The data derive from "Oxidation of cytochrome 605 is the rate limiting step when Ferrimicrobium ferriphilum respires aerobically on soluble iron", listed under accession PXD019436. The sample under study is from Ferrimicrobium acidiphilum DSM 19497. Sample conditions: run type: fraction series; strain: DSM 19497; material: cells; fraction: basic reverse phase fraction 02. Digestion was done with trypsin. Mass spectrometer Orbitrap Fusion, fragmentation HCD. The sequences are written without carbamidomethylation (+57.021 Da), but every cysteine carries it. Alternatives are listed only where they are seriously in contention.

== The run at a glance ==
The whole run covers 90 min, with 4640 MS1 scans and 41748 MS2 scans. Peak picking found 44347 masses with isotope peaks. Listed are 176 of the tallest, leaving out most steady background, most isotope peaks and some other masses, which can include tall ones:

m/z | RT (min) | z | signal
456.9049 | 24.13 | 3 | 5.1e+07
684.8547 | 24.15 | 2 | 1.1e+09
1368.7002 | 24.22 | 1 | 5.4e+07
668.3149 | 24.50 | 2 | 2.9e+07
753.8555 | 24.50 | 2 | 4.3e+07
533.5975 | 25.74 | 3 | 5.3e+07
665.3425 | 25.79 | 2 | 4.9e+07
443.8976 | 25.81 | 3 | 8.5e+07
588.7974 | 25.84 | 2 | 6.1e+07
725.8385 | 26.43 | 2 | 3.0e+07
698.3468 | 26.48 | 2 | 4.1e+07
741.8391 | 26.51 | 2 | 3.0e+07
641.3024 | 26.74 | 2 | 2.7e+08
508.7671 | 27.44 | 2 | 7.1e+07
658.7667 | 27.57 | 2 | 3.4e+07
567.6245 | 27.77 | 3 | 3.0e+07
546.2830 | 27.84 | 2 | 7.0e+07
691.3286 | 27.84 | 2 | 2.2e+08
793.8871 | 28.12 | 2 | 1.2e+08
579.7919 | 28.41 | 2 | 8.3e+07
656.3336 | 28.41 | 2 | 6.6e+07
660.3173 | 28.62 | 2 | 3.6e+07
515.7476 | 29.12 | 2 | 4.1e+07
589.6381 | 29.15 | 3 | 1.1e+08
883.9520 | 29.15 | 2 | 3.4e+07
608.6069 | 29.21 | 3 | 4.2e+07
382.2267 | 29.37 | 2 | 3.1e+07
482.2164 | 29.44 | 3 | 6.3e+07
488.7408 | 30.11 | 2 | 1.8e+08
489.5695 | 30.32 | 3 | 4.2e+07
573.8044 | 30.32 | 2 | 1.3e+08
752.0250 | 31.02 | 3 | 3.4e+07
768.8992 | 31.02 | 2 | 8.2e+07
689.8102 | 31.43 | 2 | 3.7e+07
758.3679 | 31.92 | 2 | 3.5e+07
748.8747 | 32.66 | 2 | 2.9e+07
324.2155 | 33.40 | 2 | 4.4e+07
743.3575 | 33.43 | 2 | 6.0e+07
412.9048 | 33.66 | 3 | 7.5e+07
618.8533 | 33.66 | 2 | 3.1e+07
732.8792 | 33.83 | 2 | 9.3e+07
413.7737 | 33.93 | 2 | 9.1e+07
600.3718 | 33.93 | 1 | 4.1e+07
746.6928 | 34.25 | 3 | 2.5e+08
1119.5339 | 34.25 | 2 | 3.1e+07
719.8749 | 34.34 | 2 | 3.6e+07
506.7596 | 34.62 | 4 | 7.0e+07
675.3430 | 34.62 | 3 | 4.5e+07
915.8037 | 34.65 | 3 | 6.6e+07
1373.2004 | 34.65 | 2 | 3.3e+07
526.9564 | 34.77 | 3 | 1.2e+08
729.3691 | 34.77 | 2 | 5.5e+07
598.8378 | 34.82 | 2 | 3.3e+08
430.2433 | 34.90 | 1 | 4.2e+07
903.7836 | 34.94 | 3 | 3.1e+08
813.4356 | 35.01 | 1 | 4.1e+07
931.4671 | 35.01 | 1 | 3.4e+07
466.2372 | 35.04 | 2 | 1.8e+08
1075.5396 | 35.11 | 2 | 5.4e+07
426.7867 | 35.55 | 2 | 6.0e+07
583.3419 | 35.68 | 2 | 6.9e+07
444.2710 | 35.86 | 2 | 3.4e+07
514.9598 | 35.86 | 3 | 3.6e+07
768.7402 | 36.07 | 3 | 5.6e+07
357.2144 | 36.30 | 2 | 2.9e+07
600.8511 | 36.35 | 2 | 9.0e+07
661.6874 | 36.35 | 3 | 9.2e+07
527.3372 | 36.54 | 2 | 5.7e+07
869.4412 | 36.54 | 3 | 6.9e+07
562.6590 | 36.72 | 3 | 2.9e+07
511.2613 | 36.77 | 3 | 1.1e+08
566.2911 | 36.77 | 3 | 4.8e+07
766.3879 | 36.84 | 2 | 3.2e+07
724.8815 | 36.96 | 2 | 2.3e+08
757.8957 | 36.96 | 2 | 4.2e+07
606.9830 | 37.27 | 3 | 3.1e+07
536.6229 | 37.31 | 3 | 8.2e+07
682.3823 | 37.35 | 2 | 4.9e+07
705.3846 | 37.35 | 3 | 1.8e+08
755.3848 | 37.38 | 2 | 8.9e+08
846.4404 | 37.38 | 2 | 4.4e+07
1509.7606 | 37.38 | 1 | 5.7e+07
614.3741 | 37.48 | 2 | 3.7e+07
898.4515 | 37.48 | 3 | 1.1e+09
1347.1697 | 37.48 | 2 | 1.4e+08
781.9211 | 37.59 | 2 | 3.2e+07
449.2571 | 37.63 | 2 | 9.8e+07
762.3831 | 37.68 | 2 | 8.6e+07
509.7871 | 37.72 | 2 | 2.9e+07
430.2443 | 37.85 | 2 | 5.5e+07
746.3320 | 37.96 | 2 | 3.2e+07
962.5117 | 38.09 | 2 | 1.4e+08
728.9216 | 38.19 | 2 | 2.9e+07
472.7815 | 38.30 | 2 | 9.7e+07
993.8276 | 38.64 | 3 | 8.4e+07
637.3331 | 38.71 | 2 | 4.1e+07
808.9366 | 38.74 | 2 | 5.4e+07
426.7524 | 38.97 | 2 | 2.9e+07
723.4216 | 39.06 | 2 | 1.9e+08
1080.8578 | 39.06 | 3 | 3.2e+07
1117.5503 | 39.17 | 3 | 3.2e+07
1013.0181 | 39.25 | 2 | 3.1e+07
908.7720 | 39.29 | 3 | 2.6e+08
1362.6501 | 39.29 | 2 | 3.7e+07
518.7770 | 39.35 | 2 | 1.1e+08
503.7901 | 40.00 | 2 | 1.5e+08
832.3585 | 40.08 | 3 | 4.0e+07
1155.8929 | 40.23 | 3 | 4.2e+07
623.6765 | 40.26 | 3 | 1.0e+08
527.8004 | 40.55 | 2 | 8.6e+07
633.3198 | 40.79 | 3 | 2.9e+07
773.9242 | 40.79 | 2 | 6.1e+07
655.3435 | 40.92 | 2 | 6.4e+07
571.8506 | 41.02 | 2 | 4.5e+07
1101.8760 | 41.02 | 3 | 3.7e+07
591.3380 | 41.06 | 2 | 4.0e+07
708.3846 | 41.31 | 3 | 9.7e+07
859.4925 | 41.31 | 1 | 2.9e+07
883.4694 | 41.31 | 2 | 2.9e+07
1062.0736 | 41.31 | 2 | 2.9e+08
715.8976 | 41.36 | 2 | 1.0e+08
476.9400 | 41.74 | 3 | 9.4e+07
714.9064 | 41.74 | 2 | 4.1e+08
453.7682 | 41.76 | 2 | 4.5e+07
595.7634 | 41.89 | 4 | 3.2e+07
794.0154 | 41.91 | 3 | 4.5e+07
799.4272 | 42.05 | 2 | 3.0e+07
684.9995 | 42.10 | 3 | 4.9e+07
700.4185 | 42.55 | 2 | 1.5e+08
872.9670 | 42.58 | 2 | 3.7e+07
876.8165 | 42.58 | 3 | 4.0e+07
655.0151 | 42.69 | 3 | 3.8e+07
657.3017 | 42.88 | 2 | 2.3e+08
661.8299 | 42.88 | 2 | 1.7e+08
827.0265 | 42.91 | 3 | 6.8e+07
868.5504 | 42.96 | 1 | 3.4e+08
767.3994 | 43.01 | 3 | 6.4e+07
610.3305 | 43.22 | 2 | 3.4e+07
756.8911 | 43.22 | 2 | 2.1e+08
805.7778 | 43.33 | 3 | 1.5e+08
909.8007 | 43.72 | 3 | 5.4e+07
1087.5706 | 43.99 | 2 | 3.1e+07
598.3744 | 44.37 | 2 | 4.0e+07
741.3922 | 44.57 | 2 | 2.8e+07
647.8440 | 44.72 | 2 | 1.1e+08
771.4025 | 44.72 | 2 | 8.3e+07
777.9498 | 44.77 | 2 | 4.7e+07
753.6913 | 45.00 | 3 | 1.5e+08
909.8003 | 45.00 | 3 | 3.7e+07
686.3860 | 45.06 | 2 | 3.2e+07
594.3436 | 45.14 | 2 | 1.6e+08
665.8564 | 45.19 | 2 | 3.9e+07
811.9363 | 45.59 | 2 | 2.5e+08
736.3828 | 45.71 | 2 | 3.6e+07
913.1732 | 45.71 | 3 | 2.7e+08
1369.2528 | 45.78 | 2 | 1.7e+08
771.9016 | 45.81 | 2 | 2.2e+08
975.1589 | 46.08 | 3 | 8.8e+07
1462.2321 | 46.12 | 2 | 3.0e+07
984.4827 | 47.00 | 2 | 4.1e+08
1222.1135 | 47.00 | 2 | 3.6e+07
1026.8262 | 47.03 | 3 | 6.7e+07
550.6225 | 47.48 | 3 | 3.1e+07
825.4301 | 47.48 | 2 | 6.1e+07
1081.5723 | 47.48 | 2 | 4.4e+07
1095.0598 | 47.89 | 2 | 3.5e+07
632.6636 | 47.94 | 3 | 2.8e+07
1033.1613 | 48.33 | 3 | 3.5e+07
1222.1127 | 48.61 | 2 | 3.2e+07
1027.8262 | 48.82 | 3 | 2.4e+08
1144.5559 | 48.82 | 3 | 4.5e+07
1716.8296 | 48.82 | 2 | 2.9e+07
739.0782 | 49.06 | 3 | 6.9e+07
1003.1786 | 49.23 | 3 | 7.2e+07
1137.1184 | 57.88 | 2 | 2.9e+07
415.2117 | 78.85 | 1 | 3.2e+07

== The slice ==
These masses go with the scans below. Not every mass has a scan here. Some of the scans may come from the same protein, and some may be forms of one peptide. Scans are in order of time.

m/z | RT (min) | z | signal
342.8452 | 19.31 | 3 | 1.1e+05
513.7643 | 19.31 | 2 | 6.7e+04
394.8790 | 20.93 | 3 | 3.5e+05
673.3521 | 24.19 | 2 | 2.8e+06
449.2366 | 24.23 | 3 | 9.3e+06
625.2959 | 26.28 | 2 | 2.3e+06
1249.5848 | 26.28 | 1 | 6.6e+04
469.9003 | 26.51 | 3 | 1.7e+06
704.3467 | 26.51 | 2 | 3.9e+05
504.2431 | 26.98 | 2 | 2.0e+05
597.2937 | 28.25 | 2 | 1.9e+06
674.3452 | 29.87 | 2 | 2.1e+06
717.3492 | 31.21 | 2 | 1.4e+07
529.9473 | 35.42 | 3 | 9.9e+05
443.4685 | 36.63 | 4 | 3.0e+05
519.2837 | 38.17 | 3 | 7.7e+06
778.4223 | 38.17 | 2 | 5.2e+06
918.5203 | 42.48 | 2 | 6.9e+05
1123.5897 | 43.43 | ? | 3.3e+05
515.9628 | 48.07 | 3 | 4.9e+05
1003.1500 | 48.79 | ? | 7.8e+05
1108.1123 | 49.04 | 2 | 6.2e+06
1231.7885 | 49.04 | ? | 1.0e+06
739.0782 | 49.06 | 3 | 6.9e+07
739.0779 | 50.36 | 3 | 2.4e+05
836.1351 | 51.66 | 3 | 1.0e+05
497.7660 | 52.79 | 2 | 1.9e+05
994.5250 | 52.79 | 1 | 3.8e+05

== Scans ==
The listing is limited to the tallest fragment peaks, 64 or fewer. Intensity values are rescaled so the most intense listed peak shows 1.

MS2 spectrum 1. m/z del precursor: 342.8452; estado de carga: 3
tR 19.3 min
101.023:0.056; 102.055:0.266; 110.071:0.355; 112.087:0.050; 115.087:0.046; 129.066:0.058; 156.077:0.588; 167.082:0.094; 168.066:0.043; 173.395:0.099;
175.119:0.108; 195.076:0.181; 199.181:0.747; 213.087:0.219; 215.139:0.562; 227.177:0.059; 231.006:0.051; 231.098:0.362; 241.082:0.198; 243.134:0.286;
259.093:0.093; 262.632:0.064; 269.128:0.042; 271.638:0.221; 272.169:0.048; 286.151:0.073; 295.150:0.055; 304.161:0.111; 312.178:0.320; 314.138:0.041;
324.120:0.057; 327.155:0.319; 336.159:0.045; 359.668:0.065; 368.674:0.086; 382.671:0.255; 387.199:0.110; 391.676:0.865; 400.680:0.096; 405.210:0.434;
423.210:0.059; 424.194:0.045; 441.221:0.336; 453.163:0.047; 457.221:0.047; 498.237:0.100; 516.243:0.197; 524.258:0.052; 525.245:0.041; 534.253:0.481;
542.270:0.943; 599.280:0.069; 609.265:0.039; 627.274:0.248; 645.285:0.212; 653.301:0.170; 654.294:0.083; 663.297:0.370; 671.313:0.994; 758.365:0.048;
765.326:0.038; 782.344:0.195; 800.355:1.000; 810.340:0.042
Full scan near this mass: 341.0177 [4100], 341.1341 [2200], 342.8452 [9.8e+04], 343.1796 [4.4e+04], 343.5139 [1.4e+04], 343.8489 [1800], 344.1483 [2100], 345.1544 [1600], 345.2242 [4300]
Peak assignments:
  102.06 imm E
  110.07 imm H
  112.09 imm R-NH3
  156.08 y1
  199.18 a2
  213.09 int. ET-H2O
  215.14 int. IE-CO
  227.18 b2
  231.10 int. ET
  241.08 int. EE-H2O
  243.13 int. IE
  259.09 int. EE
  262.63 y4-H2O++
  271.64 y4++
  286.15 int. ER
  295.15 y2-NH3
  312.18 y2
  327.16 y5-H2O++
  336.16 y5++
  387.20 int. TER
  391.68 y6-H2O++
  400.68 y6++
  423.21 y3-H2O
  424.19 y3-NH3
  441.22 y3
  457.22 y7++
  516.24 int. ETER
  524.26 y4-H2O
  525.25 y4-NH3
  542.27 y4
  653.30 y5-H2O
  671.31 y5
  782.34 y6-H2O
  800.36 y6
Possible peptides:
  LIEETERH: confident, 99%
Protein: Integration host factor-like helix-two turn-helix domain-containing protein (FEAC_19520, A0A0D8FVS0)

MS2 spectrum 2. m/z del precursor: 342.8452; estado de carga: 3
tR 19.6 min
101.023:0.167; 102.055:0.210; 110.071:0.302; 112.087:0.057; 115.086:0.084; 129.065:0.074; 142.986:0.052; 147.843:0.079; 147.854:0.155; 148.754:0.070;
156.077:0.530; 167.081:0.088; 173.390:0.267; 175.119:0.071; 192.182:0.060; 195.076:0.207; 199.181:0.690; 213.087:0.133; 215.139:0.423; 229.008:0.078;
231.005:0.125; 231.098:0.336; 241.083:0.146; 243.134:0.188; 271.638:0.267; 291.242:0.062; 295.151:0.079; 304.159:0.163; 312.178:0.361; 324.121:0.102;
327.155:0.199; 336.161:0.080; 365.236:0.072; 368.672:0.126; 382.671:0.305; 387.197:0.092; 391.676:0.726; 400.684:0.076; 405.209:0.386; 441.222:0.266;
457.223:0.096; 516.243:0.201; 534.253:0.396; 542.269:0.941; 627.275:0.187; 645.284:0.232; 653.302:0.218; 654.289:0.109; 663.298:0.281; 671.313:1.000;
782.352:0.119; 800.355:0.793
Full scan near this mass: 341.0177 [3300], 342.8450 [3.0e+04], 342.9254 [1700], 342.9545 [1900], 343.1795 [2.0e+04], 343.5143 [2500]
Same precursor as scan 1 and at about the same time. Shared peaks include that scan's y3, y4, y4++, y5, y5++, y6, y6++ and y7++.
Peak assignments:
  102.06 imm E
  110.07 imm H
  112.09 imm R-NH3
  156.08 y1
  199.18 a2
  213.09 int. ET-H2O
  215.14 int. IE-CO
  231.10 int. ET
  243.13 int. IE
  271.64 y4++
  295.15 y2-NH3
  312.18 y2
  327.16 y5-H2O++
  336.16 y5++
  387.20 int. TER
  391.68 y6-H2O++
  400.68 y6++
  441.22 y3
  457.22 y7++
  516.24 int. ETER
  542.27 y4
  653.30 y5-H2O
  654.29 y5-NH3
  671.31 y5
  782.35 y6-H2O
  800.36 y6
Possible peptides:
  LIEETERH: confident, 99%
Protein: Integration host factor-like helix-two turn-helix domain-containing protein (FEAC_19520, A0A0D8FVS0)

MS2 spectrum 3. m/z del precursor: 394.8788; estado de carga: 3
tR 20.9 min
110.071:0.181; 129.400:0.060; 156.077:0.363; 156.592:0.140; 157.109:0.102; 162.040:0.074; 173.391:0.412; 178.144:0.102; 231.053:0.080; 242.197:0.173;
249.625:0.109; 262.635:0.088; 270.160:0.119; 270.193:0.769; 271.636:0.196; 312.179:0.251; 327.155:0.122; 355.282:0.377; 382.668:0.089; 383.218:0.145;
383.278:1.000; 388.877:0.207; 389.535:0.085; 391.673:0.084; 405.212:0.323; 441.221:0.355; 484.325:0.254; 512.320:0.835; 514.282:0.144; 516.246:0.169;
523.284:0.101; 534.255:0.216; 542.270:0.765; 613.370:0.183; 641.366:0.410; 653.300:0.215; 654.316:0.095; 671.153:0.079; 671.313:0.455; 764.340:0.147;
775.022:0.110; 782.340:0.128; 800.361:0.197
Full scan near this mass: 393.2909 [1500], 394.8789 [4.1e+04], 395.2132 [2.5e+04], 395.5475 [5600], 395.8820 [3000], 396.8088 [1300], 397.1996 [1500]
Relative to scan 1, the neutral mass is about 156.10 Da heavier. Shared peaks include that scan's y1, y2, y3, y4, y4++, y5 and y6. Shifted by that mass: scan 1's b2 to 383.28 (b3 here).
Peak assignments:
  110.07 imm H
  156.08 y1
  156.59 y2++
  242.20 a2
  262.64 y4-H2O++
  270.19 b2
  271.64 y4++
  312.18 y2
  327.16 y5-H2O++
  355.28 a3
  383.28 b3
  388.88 prec-H2O+++
  391.67 y6-H2O++
  441.22 y3
  484.33 a4
  512.32 b4
  514.28 b8++
  516.25 int. ETER
  542.27 y4
  613.37 a5
  641.37 b5
  653.30 y5-H2O
  671.31 y5
  782.34 y6-H2O
  800.36 y6
Possible peptides:
  RLIEETERH: confident, 99%
Protein: Integration host factor-like helix-two turn-helix domain-containing protein (FEAC_19520, A0A0D8FVS0)

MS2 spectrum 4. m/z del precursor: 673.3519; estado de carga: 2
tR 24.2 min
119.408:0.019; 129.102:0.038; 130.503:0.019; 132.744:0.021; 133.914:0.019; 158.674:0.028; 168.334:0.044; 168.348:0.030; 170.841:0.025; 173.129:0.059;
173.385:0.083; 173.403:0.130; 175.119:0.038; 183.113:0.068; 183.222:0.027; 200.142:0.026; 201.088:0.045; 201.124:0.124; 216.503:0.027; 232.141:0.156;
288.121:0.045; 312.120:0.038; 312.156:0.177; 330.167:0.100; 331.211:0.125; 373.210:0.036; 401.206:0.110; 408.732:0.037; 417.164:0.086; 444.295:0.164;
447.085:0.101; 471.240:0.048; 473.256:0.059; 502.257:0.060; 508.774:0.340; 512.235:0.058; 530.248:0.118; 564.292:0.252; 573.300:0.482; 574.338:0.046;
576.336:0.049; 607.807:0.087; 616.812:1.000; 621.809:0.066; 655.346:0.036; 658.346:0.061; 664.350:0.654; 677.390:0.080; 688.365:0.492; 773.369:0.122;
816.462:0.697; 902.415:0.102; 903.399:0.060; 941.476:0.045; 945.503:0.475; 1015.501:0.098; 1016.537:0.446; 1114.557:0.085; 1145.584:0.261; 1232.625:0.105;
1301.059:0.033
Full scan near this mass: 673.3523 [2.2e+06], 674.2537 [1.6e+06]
Peak assignments:
  173.13 a2
  175.12 y1
  183.11 b2-H2O
  201.09 int. EA
  201.12 b2
  232.14 y2
  288.12 int. SEA
  312.16 b3-H2O
  330.17 b3
  331.21 y3
  373.21 a4
  401.21 b4
  408.73 y7++
  417.16 int. SEAE
  444.30 y4
  473.26 y8++
  502.26 a5
  508.77 y9++
  512.24 b5-H2O
  530.25 b5
  564.29 y10-H2O++
  573.30 y10++
  607.81 y11-H2O++
  616.81 y11++
  658.35 b6
  664.35 prec-H2O++
  688.37 y6
  773.37 b7
  816.46 y7
  902.42 b8
  945.50 y8
  1015.50 b9
  1016.54 y9
  1114.56 b10
  1145.58 y10
  1232.63 y11
Possible peptides:
  LSEAEKDEIVGR: confident, 99%
Protein: Integration host factor-like helix-two turn-helix domain-containing protein (FEAC_19520, A0A0D8FVS0)

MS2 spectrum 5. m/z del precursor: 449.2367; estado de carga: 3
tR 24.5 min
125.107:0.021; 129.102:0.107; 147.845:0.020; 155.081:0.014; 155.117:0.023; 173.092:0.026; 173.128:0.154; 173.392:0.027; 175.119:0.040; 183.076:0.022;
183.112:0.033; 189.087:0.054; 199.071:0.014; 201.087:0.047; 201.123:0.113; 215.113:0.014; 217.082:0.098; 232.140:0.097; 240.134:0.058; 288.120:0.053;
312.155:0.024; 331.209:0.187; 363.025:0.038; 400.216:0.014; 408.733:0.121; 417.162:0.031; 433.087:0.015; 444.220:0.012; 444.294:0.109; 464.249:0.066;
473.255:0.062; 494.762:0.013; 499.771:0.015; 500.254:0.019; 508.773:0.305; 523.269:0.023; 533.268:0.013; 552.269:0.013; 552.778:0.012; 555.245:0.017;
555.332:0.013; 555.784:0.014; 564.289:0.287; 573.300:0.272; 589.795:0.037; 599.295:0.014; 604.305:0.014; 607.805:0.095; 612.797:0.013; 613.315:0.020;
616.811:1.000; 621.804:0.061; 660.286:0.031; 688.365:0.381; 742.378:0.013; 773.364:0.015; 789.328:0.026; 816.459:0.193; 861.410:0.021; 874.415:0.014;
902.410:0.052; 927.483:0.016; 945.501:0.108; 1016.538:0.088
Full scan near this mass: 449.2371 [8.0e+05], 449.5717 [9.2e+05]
The same neutral mass as scan 4, in a different charge state and at about the same time. Shared peaks include that scan's y6, y7, y7++, y8, y8++, y9, y9++ and y11++.
Peak assignments:
  173.09 int. EA-CO
  173.13 a2
  175.12 y1
  183.08 int. EA-H2O
  183.11 b2-H2O
  189.09 int. SE-CO
  199.07 int. SE-H2O
  201.09 int. EA
  201.12 b2
  215.11 y2-NH3
  217.08 int. SE
  232.14 y2
  288.12 int. SEA
  312.16 b3-H2O
  331.21 y3
  400.22 y7-NH3++
  408.73 y7++
  417.16 int. SEAE
  444.29 y4
  464.25 y8-H2O++
  473.26 y8++
  499.77 y9-H2O++
  508.77 y9++
  564.29 y10-H2O++
  607.81 y11-H2O++
  616.81 y11++
  688.37 y6
  773.36 b7
  816.46 y7
  874.42 a8
  902.41 b8
  927.48 y8-H2O
  945.50 y8
  1016.54 y9
Possible peptides:
  LSEAEKDEIVGR: confident, 99%
Protein: Integration host factor-like helix-two turn-helix domain-containing protein (FEAC_19520, A0A0D8FVS0)

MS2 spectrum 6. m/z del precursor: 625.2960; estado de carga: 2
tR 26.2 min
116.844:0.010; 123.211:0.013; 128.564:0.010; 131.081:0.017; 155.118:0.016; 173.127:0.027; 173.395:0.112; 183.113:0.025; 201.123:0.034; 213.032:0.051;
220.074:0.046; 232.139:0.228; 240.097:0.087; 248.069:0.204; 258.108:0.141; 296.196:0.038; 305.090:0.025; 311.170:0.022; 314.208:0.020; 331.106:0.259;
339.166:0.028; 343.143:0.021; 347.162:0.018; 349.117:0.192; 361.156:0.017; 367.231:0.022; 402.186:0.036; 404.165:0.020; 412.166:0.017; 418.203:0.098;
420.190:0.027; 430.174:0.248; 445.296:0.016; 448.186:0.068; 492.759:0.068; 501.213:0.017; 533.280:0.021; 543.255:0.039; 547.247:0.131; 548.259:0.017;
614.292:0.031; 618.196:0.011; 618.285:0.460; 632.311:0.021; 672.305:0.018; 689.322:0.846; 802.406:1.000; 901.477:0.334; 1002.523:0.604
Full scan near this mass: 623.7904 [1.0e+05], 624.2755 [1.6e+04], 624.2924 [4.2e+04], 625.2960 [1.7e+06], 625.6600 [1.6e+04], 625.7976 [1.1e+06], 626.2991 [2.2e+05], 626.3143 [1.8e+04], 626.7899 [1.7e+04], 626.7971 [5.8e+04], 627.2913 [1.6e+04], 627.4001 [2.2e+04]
Peak assignments:
  173.13 int. TV-CO
  183.11 int. TV-H2O
  201.12 int. TV
  220.07 a2
  232.14 y2
  248.07 b2
  296.20 int. TVL-H2O
  314.21 int. TVL
  331.11 b3-H2O
  343.14 int. CTV-H2O
  347.16 y3
  349.12 b3
  361.16 int. CTV
  418.20 y4
  420.19 a4
  430.17 b4-H2O
  448.19 b4
  492.76 y10-H2O++
  543.26 b5-H2O
  547.25 y5
  614.29 b6-H2O
  618.29 y6
  632.31 b6
  672.31 y7-NH3
  689.32 y7
  802.41 y8
  901.48 y9
  1002.52 y10
Possible peptides:
  SCTVLAAQ[Deamidated]ADGR: confident, 99%
Protein: Carbon monoxide dehydrogenase small chain (coxS, A0A0D8FWN7)

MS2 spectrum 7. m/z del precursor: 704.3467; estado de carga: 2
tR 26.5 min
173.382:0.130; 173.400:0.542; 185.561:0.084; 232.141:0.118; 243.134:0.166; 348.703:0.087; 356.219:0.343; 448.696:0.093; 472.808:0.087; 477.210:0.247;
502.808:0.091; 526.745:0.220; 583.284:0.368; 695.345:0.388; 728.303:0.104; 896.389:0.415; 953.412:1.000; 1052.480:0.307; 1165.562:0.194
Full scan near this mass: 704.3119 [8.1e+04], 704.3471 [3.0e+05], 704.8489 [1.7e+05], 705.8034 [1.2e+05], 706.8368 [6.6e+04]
Peak assignments:
  232.14 y2
  243.13 b2
  356.22 b3
  448.70 y8++
  477.21 y9++
  526.75 y10++
  583.28 y11++
  695.35 prec-H2O++
  728.30 y6
  896.39 y8
  953.41 y9
  1052.48 y10
  1165.56 y11
Possible peptides:
  EILVGPAHEN[Deamidated]DGR: probable, 90%
Protein: Putative oxidoreductase (FEAC_05060, A0A0D8FWX2)

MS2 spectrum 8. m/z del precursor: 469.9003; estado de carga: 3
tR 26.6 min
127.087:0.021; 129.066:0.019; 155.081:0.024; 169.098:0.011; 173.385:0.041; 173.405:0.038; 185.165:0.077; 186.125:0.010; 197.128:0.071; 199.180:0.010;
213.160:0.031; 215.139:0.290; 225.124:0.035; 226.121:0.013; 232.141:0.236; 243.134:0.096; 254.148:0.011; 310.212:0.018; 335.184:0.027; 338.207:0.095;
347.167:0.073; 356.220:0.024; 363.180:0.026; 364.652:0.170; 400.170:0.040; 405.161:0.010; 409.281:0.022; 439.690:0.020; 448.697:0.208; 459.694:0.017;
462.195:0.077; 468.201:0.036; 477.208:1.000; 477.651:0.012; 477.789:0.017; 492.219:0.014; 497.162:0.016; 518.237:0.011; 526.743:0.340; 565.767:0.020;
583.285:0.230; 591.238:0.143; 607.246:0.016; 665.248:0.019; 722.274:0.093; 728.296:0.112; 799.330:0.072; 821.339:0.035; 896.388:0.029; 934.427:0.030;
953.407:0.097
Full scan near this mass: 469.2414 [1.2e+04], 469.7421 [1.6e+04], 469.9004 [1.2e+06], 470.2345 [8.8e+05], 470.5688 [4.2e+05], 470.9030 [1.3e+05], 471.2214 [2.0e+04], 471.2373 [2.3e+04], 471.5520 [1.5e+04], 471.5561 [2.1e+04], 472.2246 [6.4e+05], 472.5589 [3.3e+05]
Same neutral mass as scan 7, in a different charge state and at about the same time. Recurring here: scan 7's y2, y6, y8, y8++, y9, y9++, y10++ and y11++.
Peak assignments:
  127.09 int. GP-CO
  155.08 int. GP
  169.10 int. PA
  185.17 int. LV-CO
  213.16 int. LV
  215.14 a2
  225.12 b2-H2O
  226.12 int. GPA
  232.14 y2
  243.13 b2
  254.15 int. VGP
  338.21 b3-H2O
  347.17 y3
  356.22 b3
  363.18 int. GPAH
  364.65 y6++
  400.17 y7++
  439.69 y8-H2O++
  448.70 y8++
  462.20 y4
  468.20 y9-H2O++
  477.21 y9++
  497.16 int. HEN[Deamidated]D
  526.74 y10++
  583.29 y11++
  591.24 y5
  728.30 y6
  799.33 y7
  896.39 y8
  953.41 y9
Possible peptides:
  EILVGPAHEN[Deamidated]DGR: confident, 99%
Protein: Putative oxidoreductase (FEAC_05060, A0A0D8FWX2)

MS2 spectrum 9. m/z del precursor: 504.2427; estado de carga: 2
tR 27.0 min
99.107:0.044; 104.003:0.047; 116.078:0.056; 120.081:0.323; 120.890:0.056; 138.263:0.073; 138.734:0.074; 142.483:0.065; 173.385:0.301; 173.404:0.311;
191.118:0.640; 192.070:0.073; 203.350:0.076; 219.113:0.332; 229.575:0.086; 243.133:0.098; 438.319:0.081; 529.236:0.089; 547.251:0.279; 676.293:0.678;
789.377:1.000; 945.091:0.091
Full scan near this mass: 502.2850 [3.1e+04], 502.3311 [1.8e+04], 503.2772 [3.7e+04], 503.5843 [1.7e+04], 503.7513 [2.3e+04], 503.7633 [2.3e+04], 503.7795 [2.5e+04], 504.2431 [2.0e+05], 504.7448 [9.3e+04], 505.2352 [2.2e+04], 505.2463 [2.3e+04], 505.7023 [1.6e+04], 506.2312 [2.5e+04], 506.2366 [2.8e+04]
Peak assignments:
  120.08 imm F
  191.12 a2
  219.11 b2
  243.13 int. LE
  529.24 y4-H2O
  547.25 y4
  676.29 y5
  789.38 y6
Possible peptides:
  AFLEENQ[Deamidated]R: possible, 45%
  AFLEEN[Deamidated]QR: unlikely, 20%
The peaks do not settle the modification site.
Protein: 30S ribosomal protein S1 (rpsA, A0A0D8FSJ1), if the peptide is right

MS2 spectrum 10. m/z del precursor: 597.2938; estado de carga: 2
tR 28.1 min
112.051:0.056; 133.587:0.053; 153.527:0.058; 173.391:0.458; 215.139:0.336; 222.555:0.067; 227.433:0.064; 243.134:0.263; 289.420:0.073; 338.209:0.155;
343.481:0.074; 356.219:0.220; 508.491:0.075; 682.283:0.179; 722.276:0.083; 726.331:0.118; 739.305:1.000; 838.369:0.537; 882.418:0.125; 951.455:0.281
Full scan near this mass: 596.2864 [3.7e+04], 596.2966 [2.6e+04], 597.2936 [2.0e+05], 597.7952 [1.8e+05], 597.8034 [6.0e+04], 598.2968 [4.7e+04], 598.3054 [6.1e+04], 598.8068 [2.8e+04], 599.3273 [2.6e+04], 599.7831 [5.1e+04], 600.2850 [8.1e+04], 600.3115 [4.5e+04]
Against scan 7, the neutral mass is about 214.11 Da lighter. Shared peaks include that scan's b2 and b3. Shifted by that mass: scan 7's y8 to 682.28 (y6 here), y9 to 739.31 (y7 here), y10 to 838.37 (y8 here), y11 to 951.46 (y9 here).
Peak assignments:
  215.14 a2
  243.13 b2
  338.21 b3-H2O
  356.22 b3
  682.28 y6
  722.28 y7-NH3
  739.31 y7
  838.37 y8
  951.46 y9
Possible peptides:
  EILVGPAHEND: probable, 90%
Protein: Putative oxidoreductase (FEAC_05060, A0A0D8FWX2)

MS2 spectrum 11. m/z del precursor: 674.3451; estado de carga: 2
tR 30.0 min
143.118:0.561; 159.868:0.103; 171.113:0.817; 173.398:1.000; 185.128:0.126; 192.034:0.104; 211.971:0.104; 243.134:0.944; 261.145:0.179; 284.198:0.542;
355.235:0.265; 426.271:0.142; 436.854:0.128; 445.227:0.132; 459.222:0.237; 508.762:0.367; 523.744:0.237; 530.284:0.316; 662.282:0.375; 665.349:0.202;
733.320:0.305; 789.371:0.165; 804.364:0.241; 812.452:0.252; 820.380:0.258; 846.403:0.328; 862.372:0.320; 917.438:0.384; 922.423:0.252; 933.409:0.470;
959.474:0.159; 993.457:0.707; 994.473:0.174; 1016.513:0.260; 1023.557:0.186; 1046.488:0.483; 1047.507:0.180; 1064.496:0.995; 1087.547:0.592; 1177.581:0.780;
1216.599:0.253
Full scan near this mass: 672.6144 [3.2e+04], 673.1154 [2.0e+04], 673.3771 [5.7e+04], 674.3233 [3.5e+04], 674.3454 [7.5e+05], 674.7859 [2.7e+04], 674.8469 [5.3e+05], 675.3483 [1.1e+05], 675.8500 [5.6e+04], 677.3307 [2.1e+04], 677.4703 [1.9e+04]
Peak assignments:
  143.12 a2
  171.11 b2
  185.13 int. LA
  243.13 y2-H2O
  261.15 y2
  284.20 b3
  355.24 b4
  426.27 b5
  508.76 b10++
  523.74 y10-H2O++
  665.35 prec-H2O++
  812.45 b8
  922.42 y8
  993.46 y9
  1016.51 b10
  1046.49 y10-H2O
  1064.50 y10
  1087.55 b11
  1177.58 y11
  1216.60 b12
Possible peptides:
  AVLAAKEEM[Oxidation]GAEL: confident, 99%
Protein: Carbon monoxide dehydrogenase small chain (coxS, A0A0D8FWN7)

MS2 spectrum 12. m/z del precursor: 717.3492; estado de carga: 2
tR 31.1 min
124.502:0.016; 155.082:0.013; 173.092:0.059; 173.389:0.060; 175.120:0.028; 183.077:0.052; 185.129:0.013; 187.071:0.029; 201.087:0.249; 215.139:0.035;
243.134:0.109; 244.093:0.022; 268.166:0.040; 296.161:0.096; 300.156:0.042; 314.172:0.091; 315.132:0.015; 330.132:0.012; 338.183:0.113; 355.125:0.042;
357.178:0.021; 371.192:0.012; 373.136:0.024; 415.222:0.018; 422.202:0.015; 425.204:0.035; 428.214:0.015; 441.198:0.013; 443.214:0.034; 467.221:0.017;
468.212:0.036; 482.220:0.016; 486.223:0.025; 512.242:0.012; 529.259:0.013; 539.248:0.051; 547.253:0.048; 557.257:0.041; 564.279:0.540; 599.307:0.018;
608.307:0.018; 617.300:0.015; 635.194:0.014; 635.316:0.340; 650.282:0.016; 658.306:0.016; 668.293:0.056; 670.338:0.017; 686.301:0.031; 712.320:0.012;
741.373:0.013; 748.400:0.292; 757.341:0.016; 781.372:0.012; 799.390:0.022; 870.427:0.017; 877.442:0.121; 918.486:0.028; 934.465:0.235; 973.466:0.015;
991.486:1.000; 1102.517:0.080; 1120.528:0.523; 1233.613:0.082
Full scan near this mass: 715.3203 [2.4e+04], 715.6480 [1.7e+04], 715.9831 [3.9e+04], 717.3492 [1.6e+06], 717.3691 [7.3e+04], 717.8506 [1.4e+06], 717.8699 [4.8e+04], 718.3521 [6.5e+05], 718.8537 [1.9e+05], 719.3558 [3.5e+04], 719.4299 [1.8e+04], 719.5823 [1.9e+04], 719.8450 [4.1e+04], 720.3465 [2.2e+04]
Peak assignments:
  173.09 a2
  175.12 y1
  183.08 b2-H2O
  185.13 int. AL
  187.07 int. EG
  201.09 b2
  215.14 int. LE-CO
  243.13 int. LE
  244.09 int. EGG
  296.16 b3-H2O
  300.16 int. LEG
  314.17 b3
  338.18 y2
  357.18 int. LEGG
  371.19 int. ALEG
  373.14 int. EGGE
  415.22 a4
  425.20 b4-H2O
  443.21 b4
  467.22 y3
  482.22 b5-H2O
  529.26 a6
  539.25 b6-H2O
  547.25 y4-NH3
  557.26 b6
  564.28 y4
  608.31 y11-H2O++
  635.32 y5
  658.31 a7
  668.29 b7-H2O
  686.30 b7
  748.40 y6
  781.37 b8-H2O
  799.39 b8
  870.43 b9
  877.44 y7
  934.47 y8
  973.47 y9-H2O
  991.49 y9
  1102.52 y10-H2O
  1120.53 y10
  1233.61 y11
Possible peptides:
  Q[Deamidated]ALEGGELAPEYR: confident, 99%
Protein: 30S ribosomal protein S1 (rpsA, A0A0D8FSJ1)

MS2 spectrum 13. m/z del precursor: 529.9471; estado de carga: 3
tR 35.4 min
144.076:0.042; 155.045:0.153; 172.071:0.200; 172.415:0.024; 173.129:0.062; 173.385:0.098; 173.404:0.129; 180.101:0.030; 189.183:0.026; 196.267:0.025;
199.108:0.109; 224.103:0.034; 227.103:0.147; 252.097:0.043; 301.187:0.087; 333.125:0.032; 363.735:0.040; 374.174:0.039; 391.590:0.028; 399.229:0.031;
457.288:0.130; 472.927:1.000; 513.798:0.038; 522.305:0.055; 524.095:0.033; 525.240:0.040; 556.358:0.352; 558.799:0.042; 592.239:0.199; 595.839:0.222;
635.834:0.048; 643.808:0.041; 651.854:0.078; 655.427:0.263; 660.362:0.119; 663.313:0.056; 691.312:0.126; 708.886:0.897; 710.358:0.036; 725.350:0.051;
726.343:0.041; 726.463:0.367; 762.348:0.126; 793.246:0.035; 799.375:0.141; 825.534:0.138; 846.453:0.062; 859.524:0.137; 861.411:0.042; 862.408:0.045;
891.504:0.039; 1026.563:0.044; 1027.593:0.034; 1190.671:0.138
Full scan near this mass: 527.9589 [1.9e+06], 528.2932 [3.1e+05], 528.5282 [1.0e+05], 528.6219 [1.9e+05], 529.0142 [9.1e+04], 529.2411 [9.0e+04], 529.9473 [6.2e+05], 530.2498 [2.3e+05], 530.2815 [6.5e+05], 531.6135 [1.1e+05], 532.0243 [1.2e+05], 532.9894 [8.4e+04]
Peak assignments:
  144.08 a2
  155.05 b2-NH3
  172.07 b2
  199.11 int. PE-CO
  227.10 int. PE
  252.10 b3-NH3
  301.19 y3
  363.74 y7++
  374.17 int. PEF
  457.29 y4
  472.93 y12+++
  522.31 y9++
  556.36 y5
  592.24 int. PEFW[Dioxidation]
  595.84 y10++
  651.85 y11-NH3++
  655.43 y6
  660.36 y11++
  691.31 int. PEFW[Dioxidation]V
  708.89 y12++
  726.46 y7
  762.35 int. PEFW[Dioxidation]VA
  825.53 y8
  1190.67 y10
Possible peptides:
  GNPEFW[Dioxidation]VAVVRPGK: probable, 90%
Protein: Large ribosomal subunit protein uL16 (rplP, A0A0D8FXN6)

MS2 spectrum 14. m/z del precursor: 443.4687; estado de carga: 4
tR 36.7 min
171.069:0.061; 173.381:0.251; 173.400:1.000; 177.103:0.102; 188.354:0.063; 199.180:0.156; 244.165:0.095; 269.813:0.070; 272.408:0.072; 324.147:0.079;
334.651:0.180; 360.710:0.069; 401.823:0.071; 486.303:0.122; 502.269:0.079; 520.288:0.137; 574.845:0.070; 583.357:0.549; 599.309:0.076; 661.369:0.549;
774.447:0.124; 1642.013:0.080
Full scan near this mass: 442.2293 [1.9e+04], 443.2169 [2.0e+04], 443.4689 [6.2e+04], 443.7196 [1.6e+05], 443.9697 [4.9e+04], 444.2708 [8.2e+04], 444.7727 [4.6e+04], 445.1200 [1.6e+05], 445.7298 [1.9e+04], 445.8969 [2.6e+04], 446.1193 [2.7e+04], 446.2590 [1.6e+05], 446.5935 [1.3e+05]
Peak assignments:
  177.10 a2
  324.15 b3-H2O
  360.71 y6++
  486.30 y4
  520.29 y9++
  583.36 y5
Possible peptides:
  GFHWGM[Oxidation]ATFHPTLPR: probable, 90%
Protein: Putative oxidoreductase (FEAC_05060, A0A0D8FWX2)

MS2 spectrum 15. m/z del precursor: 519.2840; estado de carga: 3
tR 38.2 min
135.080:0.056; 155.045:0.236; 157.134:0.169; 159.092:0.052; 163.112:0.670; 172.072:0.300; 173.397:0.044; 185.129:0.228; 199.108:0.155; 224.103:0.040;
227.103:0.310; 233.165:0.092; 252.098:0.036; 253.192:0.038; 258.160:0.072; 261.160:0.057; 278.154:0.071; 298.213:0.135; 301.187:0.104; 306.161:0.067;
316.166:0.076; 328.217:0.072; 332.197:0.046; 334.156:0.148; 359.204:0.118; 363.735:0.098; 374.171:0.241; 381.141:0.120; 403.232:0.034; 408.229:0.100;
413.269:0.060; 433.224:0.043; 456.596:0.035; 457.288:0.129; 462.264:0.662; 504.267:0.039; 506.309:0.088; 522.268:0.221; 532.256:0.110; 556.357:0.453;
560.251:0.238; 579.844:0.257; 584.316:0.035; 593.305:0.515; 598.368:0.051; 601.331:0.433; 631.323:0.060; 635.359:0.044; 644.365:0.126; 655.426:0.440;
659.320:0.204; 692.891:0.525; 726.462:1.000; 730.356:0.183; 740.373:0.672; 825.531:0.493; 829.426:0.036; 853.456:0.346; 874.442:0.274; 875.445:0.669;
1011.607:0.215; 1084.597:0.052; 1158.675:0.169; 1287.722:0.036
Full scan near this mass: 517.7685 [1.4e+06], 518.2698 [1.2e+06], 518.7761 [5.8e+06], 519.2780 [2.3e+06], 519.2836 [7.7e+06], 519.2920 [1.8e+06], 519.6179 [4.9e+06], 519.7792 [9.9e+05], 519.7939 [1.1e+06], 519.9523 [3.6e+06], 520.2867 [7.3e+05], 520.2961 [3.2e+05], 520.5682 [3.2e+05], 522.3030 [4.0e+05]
Compared with scan 13, this peptide measures about 31.99 Da lighter. Recurring here: scan 13's b2, y3, y4, y5, y6, y7, y7++ and y8. Shifted by that mass, divided by the ion's charge: that scan's y9++ to 506.31, y10 to 1158.68, y10++ to 579.84, y11++ to 644.37, y12++ to 692.89.
Peak assignments:
  155.05 b2-NH3
  159.09 imm W
  172.07 b2
  252.10 b3-NH3
  301.19 y3
  328.22 y6++
  363.74 y7++
  374.17 int. PEF
  381.14 b4-NH3
  413.27 y8++
  433.22 int. FWV
  457.29 y4
  462.26 y12+++
  506.31 y9++
  556.36 y5
  560.25 int. PEFW
  579.84 y10++
  635.36 y11-H2O++
  644.37 y11++
  655.43 y6
  659.32 int. PEFWV
  692.89 y12++
  726.46 y7
  730.36 int. PEFWVA
  825.53 y8
  1011.61 y9
  1158.68 y10
  1287.72 y11
Possible peptides:
  GNPEFWVAVVRPGK: confident, 99%
Protein: Large ribosomal subunit protein uL16 (rplP, A0A0D8FXN6)

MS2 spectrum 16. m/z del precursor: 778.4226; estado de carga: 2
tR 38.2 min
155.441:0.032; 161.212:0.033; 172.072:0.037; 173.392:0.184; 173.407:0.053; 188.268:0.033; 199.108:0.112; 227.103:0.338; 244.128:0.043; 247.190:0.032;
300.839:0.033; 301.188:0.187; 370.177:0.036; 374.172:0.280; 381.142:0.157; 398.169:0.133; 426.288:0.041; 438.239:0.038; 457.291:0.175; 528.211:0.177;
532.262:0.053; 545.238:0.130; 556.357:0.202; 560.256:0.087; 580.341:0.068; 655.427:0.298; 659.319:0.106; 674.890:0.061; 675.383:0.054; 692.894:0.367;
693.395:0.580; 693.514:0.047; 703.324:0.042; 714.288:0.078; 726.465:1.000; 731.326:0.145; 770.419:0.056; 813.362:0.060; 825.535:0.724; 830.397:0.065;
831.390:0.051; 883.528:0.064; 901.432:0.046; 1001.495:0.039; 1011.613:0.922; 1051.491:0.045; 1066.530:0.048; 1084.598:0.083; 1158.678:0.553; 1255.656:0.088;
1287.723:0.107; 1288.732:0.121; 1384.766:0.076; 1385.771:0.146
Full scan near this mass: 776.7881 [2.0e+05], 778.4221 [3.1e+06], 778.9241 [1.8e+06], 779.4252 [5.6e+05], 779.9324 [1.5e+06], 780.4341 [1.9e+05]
The same neutral mass as scan 15, in a different charge state and at about the same time. The peaks in common include scan 15's y5, y6, y7, y8, y9, y10, y11 and y12++.
Peak assignments:
  172.07 b2
  199.11 int. PE-CO
  227.10 int. PE
  301.19 y3
  374.17 int. PEF
  381.14 b4-NH3
  398.17 b4
  457.29 y4
  528.21 b5-NH3
  545.24 b5
  556.36 y5
  560.26 int. PEFW
  655.43 y6
  659.32 int. PEFWV
  692.89 y12++
  693.40 y12++ iso1
  703.32 a6
  714.29 b6-NH3
  726.47 y7
  731.33 b6
  813.36 b7-NH3
  825.54 y8
  901.43 b8
  1011.61 y9
  1158.68 y10
  1255.66 b11
  1287.72 y11
  1288.73 y11 iso1
  1384.77 y12
Possible peptides:
  GNPEFWVAVVRPGK: confident, 99%
Protein: Large ribosomal subunit protein uL16 (rplP, A0A0D8FXN6)

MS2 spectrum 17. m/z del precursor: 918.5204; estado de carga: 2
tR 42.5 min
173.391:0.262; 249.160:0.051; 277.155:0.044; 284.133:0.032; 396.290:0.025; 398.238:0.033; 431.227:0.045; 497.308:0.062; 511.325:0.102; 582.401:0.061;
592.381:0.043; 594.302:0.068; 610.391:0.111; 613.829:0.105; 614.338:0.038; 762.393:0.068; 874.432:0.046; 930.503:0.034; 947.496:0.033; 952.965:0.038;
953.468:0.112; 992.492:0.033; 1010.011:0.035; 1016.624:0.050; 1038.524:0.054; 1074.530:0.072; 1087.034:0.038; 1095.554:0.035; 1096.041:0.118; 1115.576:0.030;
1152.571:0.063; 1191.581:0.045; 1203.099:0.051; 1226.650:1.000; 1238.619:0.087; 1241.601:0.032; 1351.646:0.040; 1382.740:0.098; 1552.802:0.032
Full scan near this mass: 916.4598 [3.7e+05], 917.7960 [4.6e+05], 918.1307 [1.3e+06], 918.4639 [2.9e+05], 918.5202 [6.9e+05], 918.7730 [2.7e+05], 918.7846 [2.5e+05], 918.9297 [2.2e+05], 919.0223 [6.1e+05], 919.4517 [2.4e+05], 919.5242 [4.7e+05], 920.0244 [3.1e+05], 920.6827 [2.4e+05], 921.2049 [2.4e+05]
Peak assignments:
  511.33 b6
  582.40 a7
  592.38 b7-H2O
  610.39 b7
  613.83 y13++
  930.50 y10
  1226.65 y13
  1382.74 y15
Possible peptides:
  AVLGLGVPQATAIADAAAAR: possible, 60%
Protein: Putative oxidoreductase (FEAC_05060, A0A0D8FWX2), if the peptide is right

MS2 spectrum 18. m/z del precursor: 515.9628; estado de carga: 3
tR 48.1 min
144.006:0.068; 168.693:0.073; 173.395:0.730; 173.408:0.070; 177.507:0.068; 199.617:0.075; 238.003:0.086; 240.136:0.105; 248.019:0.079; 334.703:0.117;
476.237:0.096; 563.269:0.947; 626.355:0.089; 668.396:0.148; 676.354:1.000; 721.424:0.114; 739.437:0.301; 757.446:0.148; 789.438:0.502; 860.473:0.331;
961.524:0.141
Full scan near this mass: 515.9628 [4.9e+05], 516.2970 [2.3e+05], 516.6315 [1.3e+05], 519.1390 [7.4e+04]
Peak assignments:
  240.14 b3-H2O
  476.24 y4
  563.27 y5
  668.40 b7-H2O
  676.35 y6
  739.44 b8-H2O
  757.45 b8
  789.44 y7
  860.47 y8
  961.52 y9
Possible peptides:
  LGSLTLTALLSEAEK: probable, 90%
Protein: Integration host factor-like helix-two turn-helix domain-containing protein (FEAC_19520, A0A0D8FVS0)

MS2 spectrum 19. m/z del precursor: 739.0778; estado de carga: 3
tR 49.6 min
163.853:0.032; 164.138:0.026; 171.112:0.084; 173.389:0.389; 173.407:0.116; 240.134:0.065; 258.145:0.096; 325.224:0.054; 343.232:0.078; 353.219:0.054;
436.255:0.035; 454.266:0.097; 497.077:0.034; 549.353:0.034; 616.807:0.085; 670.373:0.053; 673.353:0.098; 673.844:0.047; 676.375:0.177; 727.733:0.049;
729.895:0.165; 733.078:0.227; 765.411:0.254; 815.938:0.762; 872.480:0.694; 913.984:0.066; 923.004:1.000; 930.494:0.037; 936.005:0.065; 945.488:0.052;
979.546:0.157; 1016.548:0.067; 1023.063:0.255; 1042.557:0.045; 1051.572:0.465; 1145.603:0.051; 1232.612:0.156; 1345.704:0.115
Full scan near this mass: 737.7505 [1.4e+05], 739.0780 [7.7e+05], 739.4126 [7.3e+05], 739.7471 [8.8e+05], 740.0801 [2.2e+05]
Against scan 4, this peptide measures about 869.52 Da heavier. The peaks in common include scan 4's y9, y11 and y11++.
Peak assignments:
  171.11 b2
  240.13 b3-H2O
  258.15 b3
  353.22 b4-H2O
  454.27 b5-H2O
  616.81 y11++
  673.35 y12++
  729.90 y13++
  733.08 prec-H2O+++
  765.41 y14++
  815.94 y15++
  872.48 y16++
  923.00 y17++
  979.55 y18++
  1016.55 y9
  1023.06 y19++
  1042.56 y20-H2O++
  1051.57 y20++
  1232.61 y11
  1345.70 y12
Possible peptides:
  LGSLTLTALLSEAEKDEIVGR: confident, 99%
Protein: Integration host factor-like helix-two turn-helix domain-containing protein (FEAC_19520, A0A0D8FVS0)

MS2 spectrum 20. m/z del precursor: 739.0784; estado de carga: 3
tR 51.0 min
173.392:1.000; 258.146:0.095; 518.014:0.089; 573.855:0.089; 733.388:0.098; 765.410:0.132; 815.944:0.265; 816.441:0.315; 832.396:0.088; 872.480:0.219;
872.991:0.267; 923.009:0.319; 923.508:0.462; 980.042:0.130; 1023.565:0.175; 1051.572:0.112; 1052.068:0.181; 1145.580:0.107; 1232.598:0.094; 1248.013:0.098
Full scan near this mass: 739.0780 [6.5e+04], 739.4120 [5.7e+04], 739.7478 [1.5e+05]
The same precursor as scan 19. Shared peaks include scan 19's b3, y11, y14++, y15++, y16++, y17++ and y20++.
Peak assignments:
  258.15 b3
  733.39 prec-NH3+++
  765.41 y14++
  815.94 y15++
  816.44 y7
  872.48 y16++
  923.01 y17++
  923.51 y17++ iso1
  1051.57 y20++
  1052.07 y20++ iso1
  1145.58 y10
  1232.60 y11
Possible peptides:
  LGSLTLTALLSEAEKDEIVGR: probable, 90%
Protein: Integration host factor-like helix-two turn-helix domain-containing protein (FEAC_19520, A0A0D8FVS0)

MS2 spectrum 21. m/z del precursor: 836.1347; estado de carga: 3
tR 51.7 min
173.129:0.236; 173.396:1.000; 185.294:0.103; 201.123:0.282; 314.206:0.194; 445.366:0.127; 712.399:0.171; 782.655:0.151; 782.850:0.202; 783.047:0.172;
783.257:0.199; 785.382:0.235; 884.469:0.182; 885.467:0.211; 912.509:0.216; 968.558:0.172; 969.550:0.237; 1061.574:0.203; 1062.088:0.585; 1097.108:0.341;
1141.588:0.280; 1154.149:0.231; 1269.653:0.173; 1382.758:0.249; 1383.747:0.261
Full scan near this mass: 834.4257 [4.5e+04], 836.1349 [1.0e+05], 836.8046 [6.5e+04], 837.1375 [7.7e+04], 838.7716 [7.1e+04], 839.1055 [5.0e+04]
Peak assignments:
  173.13 a2
  201.12 b2
  314.21 b3
  785.38 y7
  884.47 y8
  912.51 b9
  968.56 y18++
  1061.57 y20++
  1097.11 y21++
  1141.59 y11
  1269.65 y12
  1382.76 y13
Possible peptides:
  SILAGELDILVIQGTVVSAEHVSR: probable, 90%
Protein: Putative oxidoreductase (FEAC_05060, A0A0D8FWX2)

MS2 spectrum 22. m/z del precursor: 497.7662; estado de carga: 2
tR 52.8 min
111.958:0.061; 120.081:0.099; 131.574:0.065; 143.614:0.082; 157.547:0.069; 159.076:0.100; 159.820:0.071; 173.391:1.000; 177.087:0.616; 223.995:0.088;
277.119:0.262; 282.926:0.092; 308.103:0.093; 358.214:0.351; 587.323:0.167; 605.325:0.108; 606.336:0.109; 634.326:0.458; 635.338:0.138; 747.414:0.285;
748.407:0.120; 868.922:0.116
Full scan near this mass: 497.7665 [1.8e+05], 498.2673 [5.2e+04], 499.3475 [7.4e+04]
Peak assignments:
  120.08 imm F
  159.08 y2-H2O
  177.09 y2
  277.12 b2
  358.21 int. LPF
  587.32 y6-H2O
  605.33 y6
  634.33 b5
  747.41 b6
Possible peptides:
  FELPFLASA: confident, 99%
Protein: Putative oxidoreductase (FEAC_05060, A0A0D8FWX2)

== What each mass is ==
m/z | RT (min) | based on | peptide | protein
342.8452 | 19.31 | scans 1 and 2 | LIEETERH | Integration host factor-like helix-two turn-helix domain-containing protein (A0A0D8FVS0)
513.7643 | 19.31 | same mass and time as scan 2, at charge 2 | LIEETERH | Integration host factor-like helix-two turn-helix domain-containing protein (A0A0D8FVS0)
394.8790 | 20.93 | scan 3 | RLIEETERH | Integration host factor-like helix-two turn-helix domain-containing protein (A0A0D8FVS0)
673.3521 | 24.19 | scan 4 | LSEAEKDEIVGR | Integration host factor-like helix-two turn-helix domain-containing protein (A0A0D8FVS0)
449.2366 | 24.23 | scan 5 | LSEAEKDEIVGR | Integration host factor-like helix-two turn-helix domain-containing protein (A0A0D8FVS0)
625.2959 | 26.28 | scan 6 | SCTVLAAQ[Deamidated]ADGR | coxS
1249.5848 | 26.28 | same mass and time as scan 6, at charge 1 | SCTVLAAQ[Deamidated]ADGR | coxS
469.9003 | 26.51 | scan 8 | EILVGPAHEN[Deamidated]DGR | Putative oxidoreductase (A0A0D8FWX2)
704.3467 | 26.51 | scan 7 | EILVGPAHEN[Deamidated]DGR | Putative oxidoreductase (A0A0D8FWX2)
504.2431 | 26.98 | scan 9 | AFLEENQ[Deamidated]R (only a guess) | rpsA, if the peptide is right
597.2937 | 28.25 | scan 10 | EILVGPAHEND | Putative oxidoreductase (A0A0D8FWX2)
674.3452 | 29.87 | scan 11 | AVLAAKEEM[Oxidation]GAEL | coxS
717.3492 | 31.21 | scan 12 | Q[Deamidated]ALEGGELAPEYR | rpsA
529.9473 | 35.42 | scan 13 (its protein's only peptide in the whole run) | GNPEFW[Dioxidation]VAVVRPGK | rplP (rests on one peptide)
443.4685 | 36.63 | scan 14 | GFHWGM[Oxidation]ATFHPTLPR | Putative oxidoreductase (A0A0D8FWX2)
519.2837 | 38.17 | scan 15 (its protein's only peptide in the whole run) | GNPEFWVAVVRPGK | rplP (rests on one peptide)
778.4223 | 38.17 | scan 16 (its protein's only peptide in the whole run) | GNPEFWVAVVRPGK | rplP (rests on one peptide)
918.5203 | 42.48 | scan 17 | AVLGLGVPQATAIADAAAAR (uncertain) | Putative oxidoreductase (A0A0D8FWX2), if the peptide is right
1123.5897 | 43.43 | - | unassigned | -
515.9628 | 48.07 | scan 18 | LGSLTLTALLSEAEK | Integration host factor-like helix-two turn-helix domain-containing protein (A0A0D8FVS0)
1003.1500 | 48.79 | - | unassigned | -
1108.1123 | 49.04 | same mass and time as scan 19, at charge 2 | LGSLTLTALLSEAEKDEIVGR | Integration host factor-like helix-two turn-helix domain-containing protein (A0A0D8FVS0)
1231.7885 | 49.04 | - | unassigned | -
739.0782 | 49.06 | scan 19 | LGSLTLTALLSEAEKDEIVGR | Integration host factor-like helix-two turn-helix domain-containing protein (A0A0D8FVS0)
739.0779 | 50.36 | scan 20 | LGSLTLTALLSEAEKDEIVGR | Integration host factor-like helix-two turn-helix domain-containing protein (A0A0D8FVS0)
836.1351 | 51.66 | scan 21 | SILAGELDILVIQGTVVSAEHVSR | Putative oxidoreductase (A0A0D8FWX2)
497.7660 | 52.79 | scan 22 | FELPFLASA | Putative oxidoreductase (A0A0D8FWX2)
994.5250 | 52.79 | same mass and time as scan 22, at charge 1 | FELPFLASA | Putative oxidoreductase (A0A0D8FWX2)

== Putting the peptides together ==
- Scans 1, 2, 3, 4, 5, 18, 19 and 20: 5 peptides of Integration host factor-like helix-two turn-helix domain-containing protein (FEAC_19520, A0A0D8FVS0). These scans cover residues 35-55 and 98-106 of its 106 residues.
- Scans 6 and 11: 2 peptides of Carbon monoxide dehydrogenase small chain (coxS, A0A0D8FWN7). These scans cover residues 58-69 and 145-157 of its 157 residues.
- Scans 7, 8, 10, 14, 21 and 22: 5 peptides of Putative oxidoreductase (FEAC_05060, A0A0D8FWX2). These scans cover residues 46-54, 149-172, 297-311 and 325-337 of its 387 residues. Scan 17 may belong here too.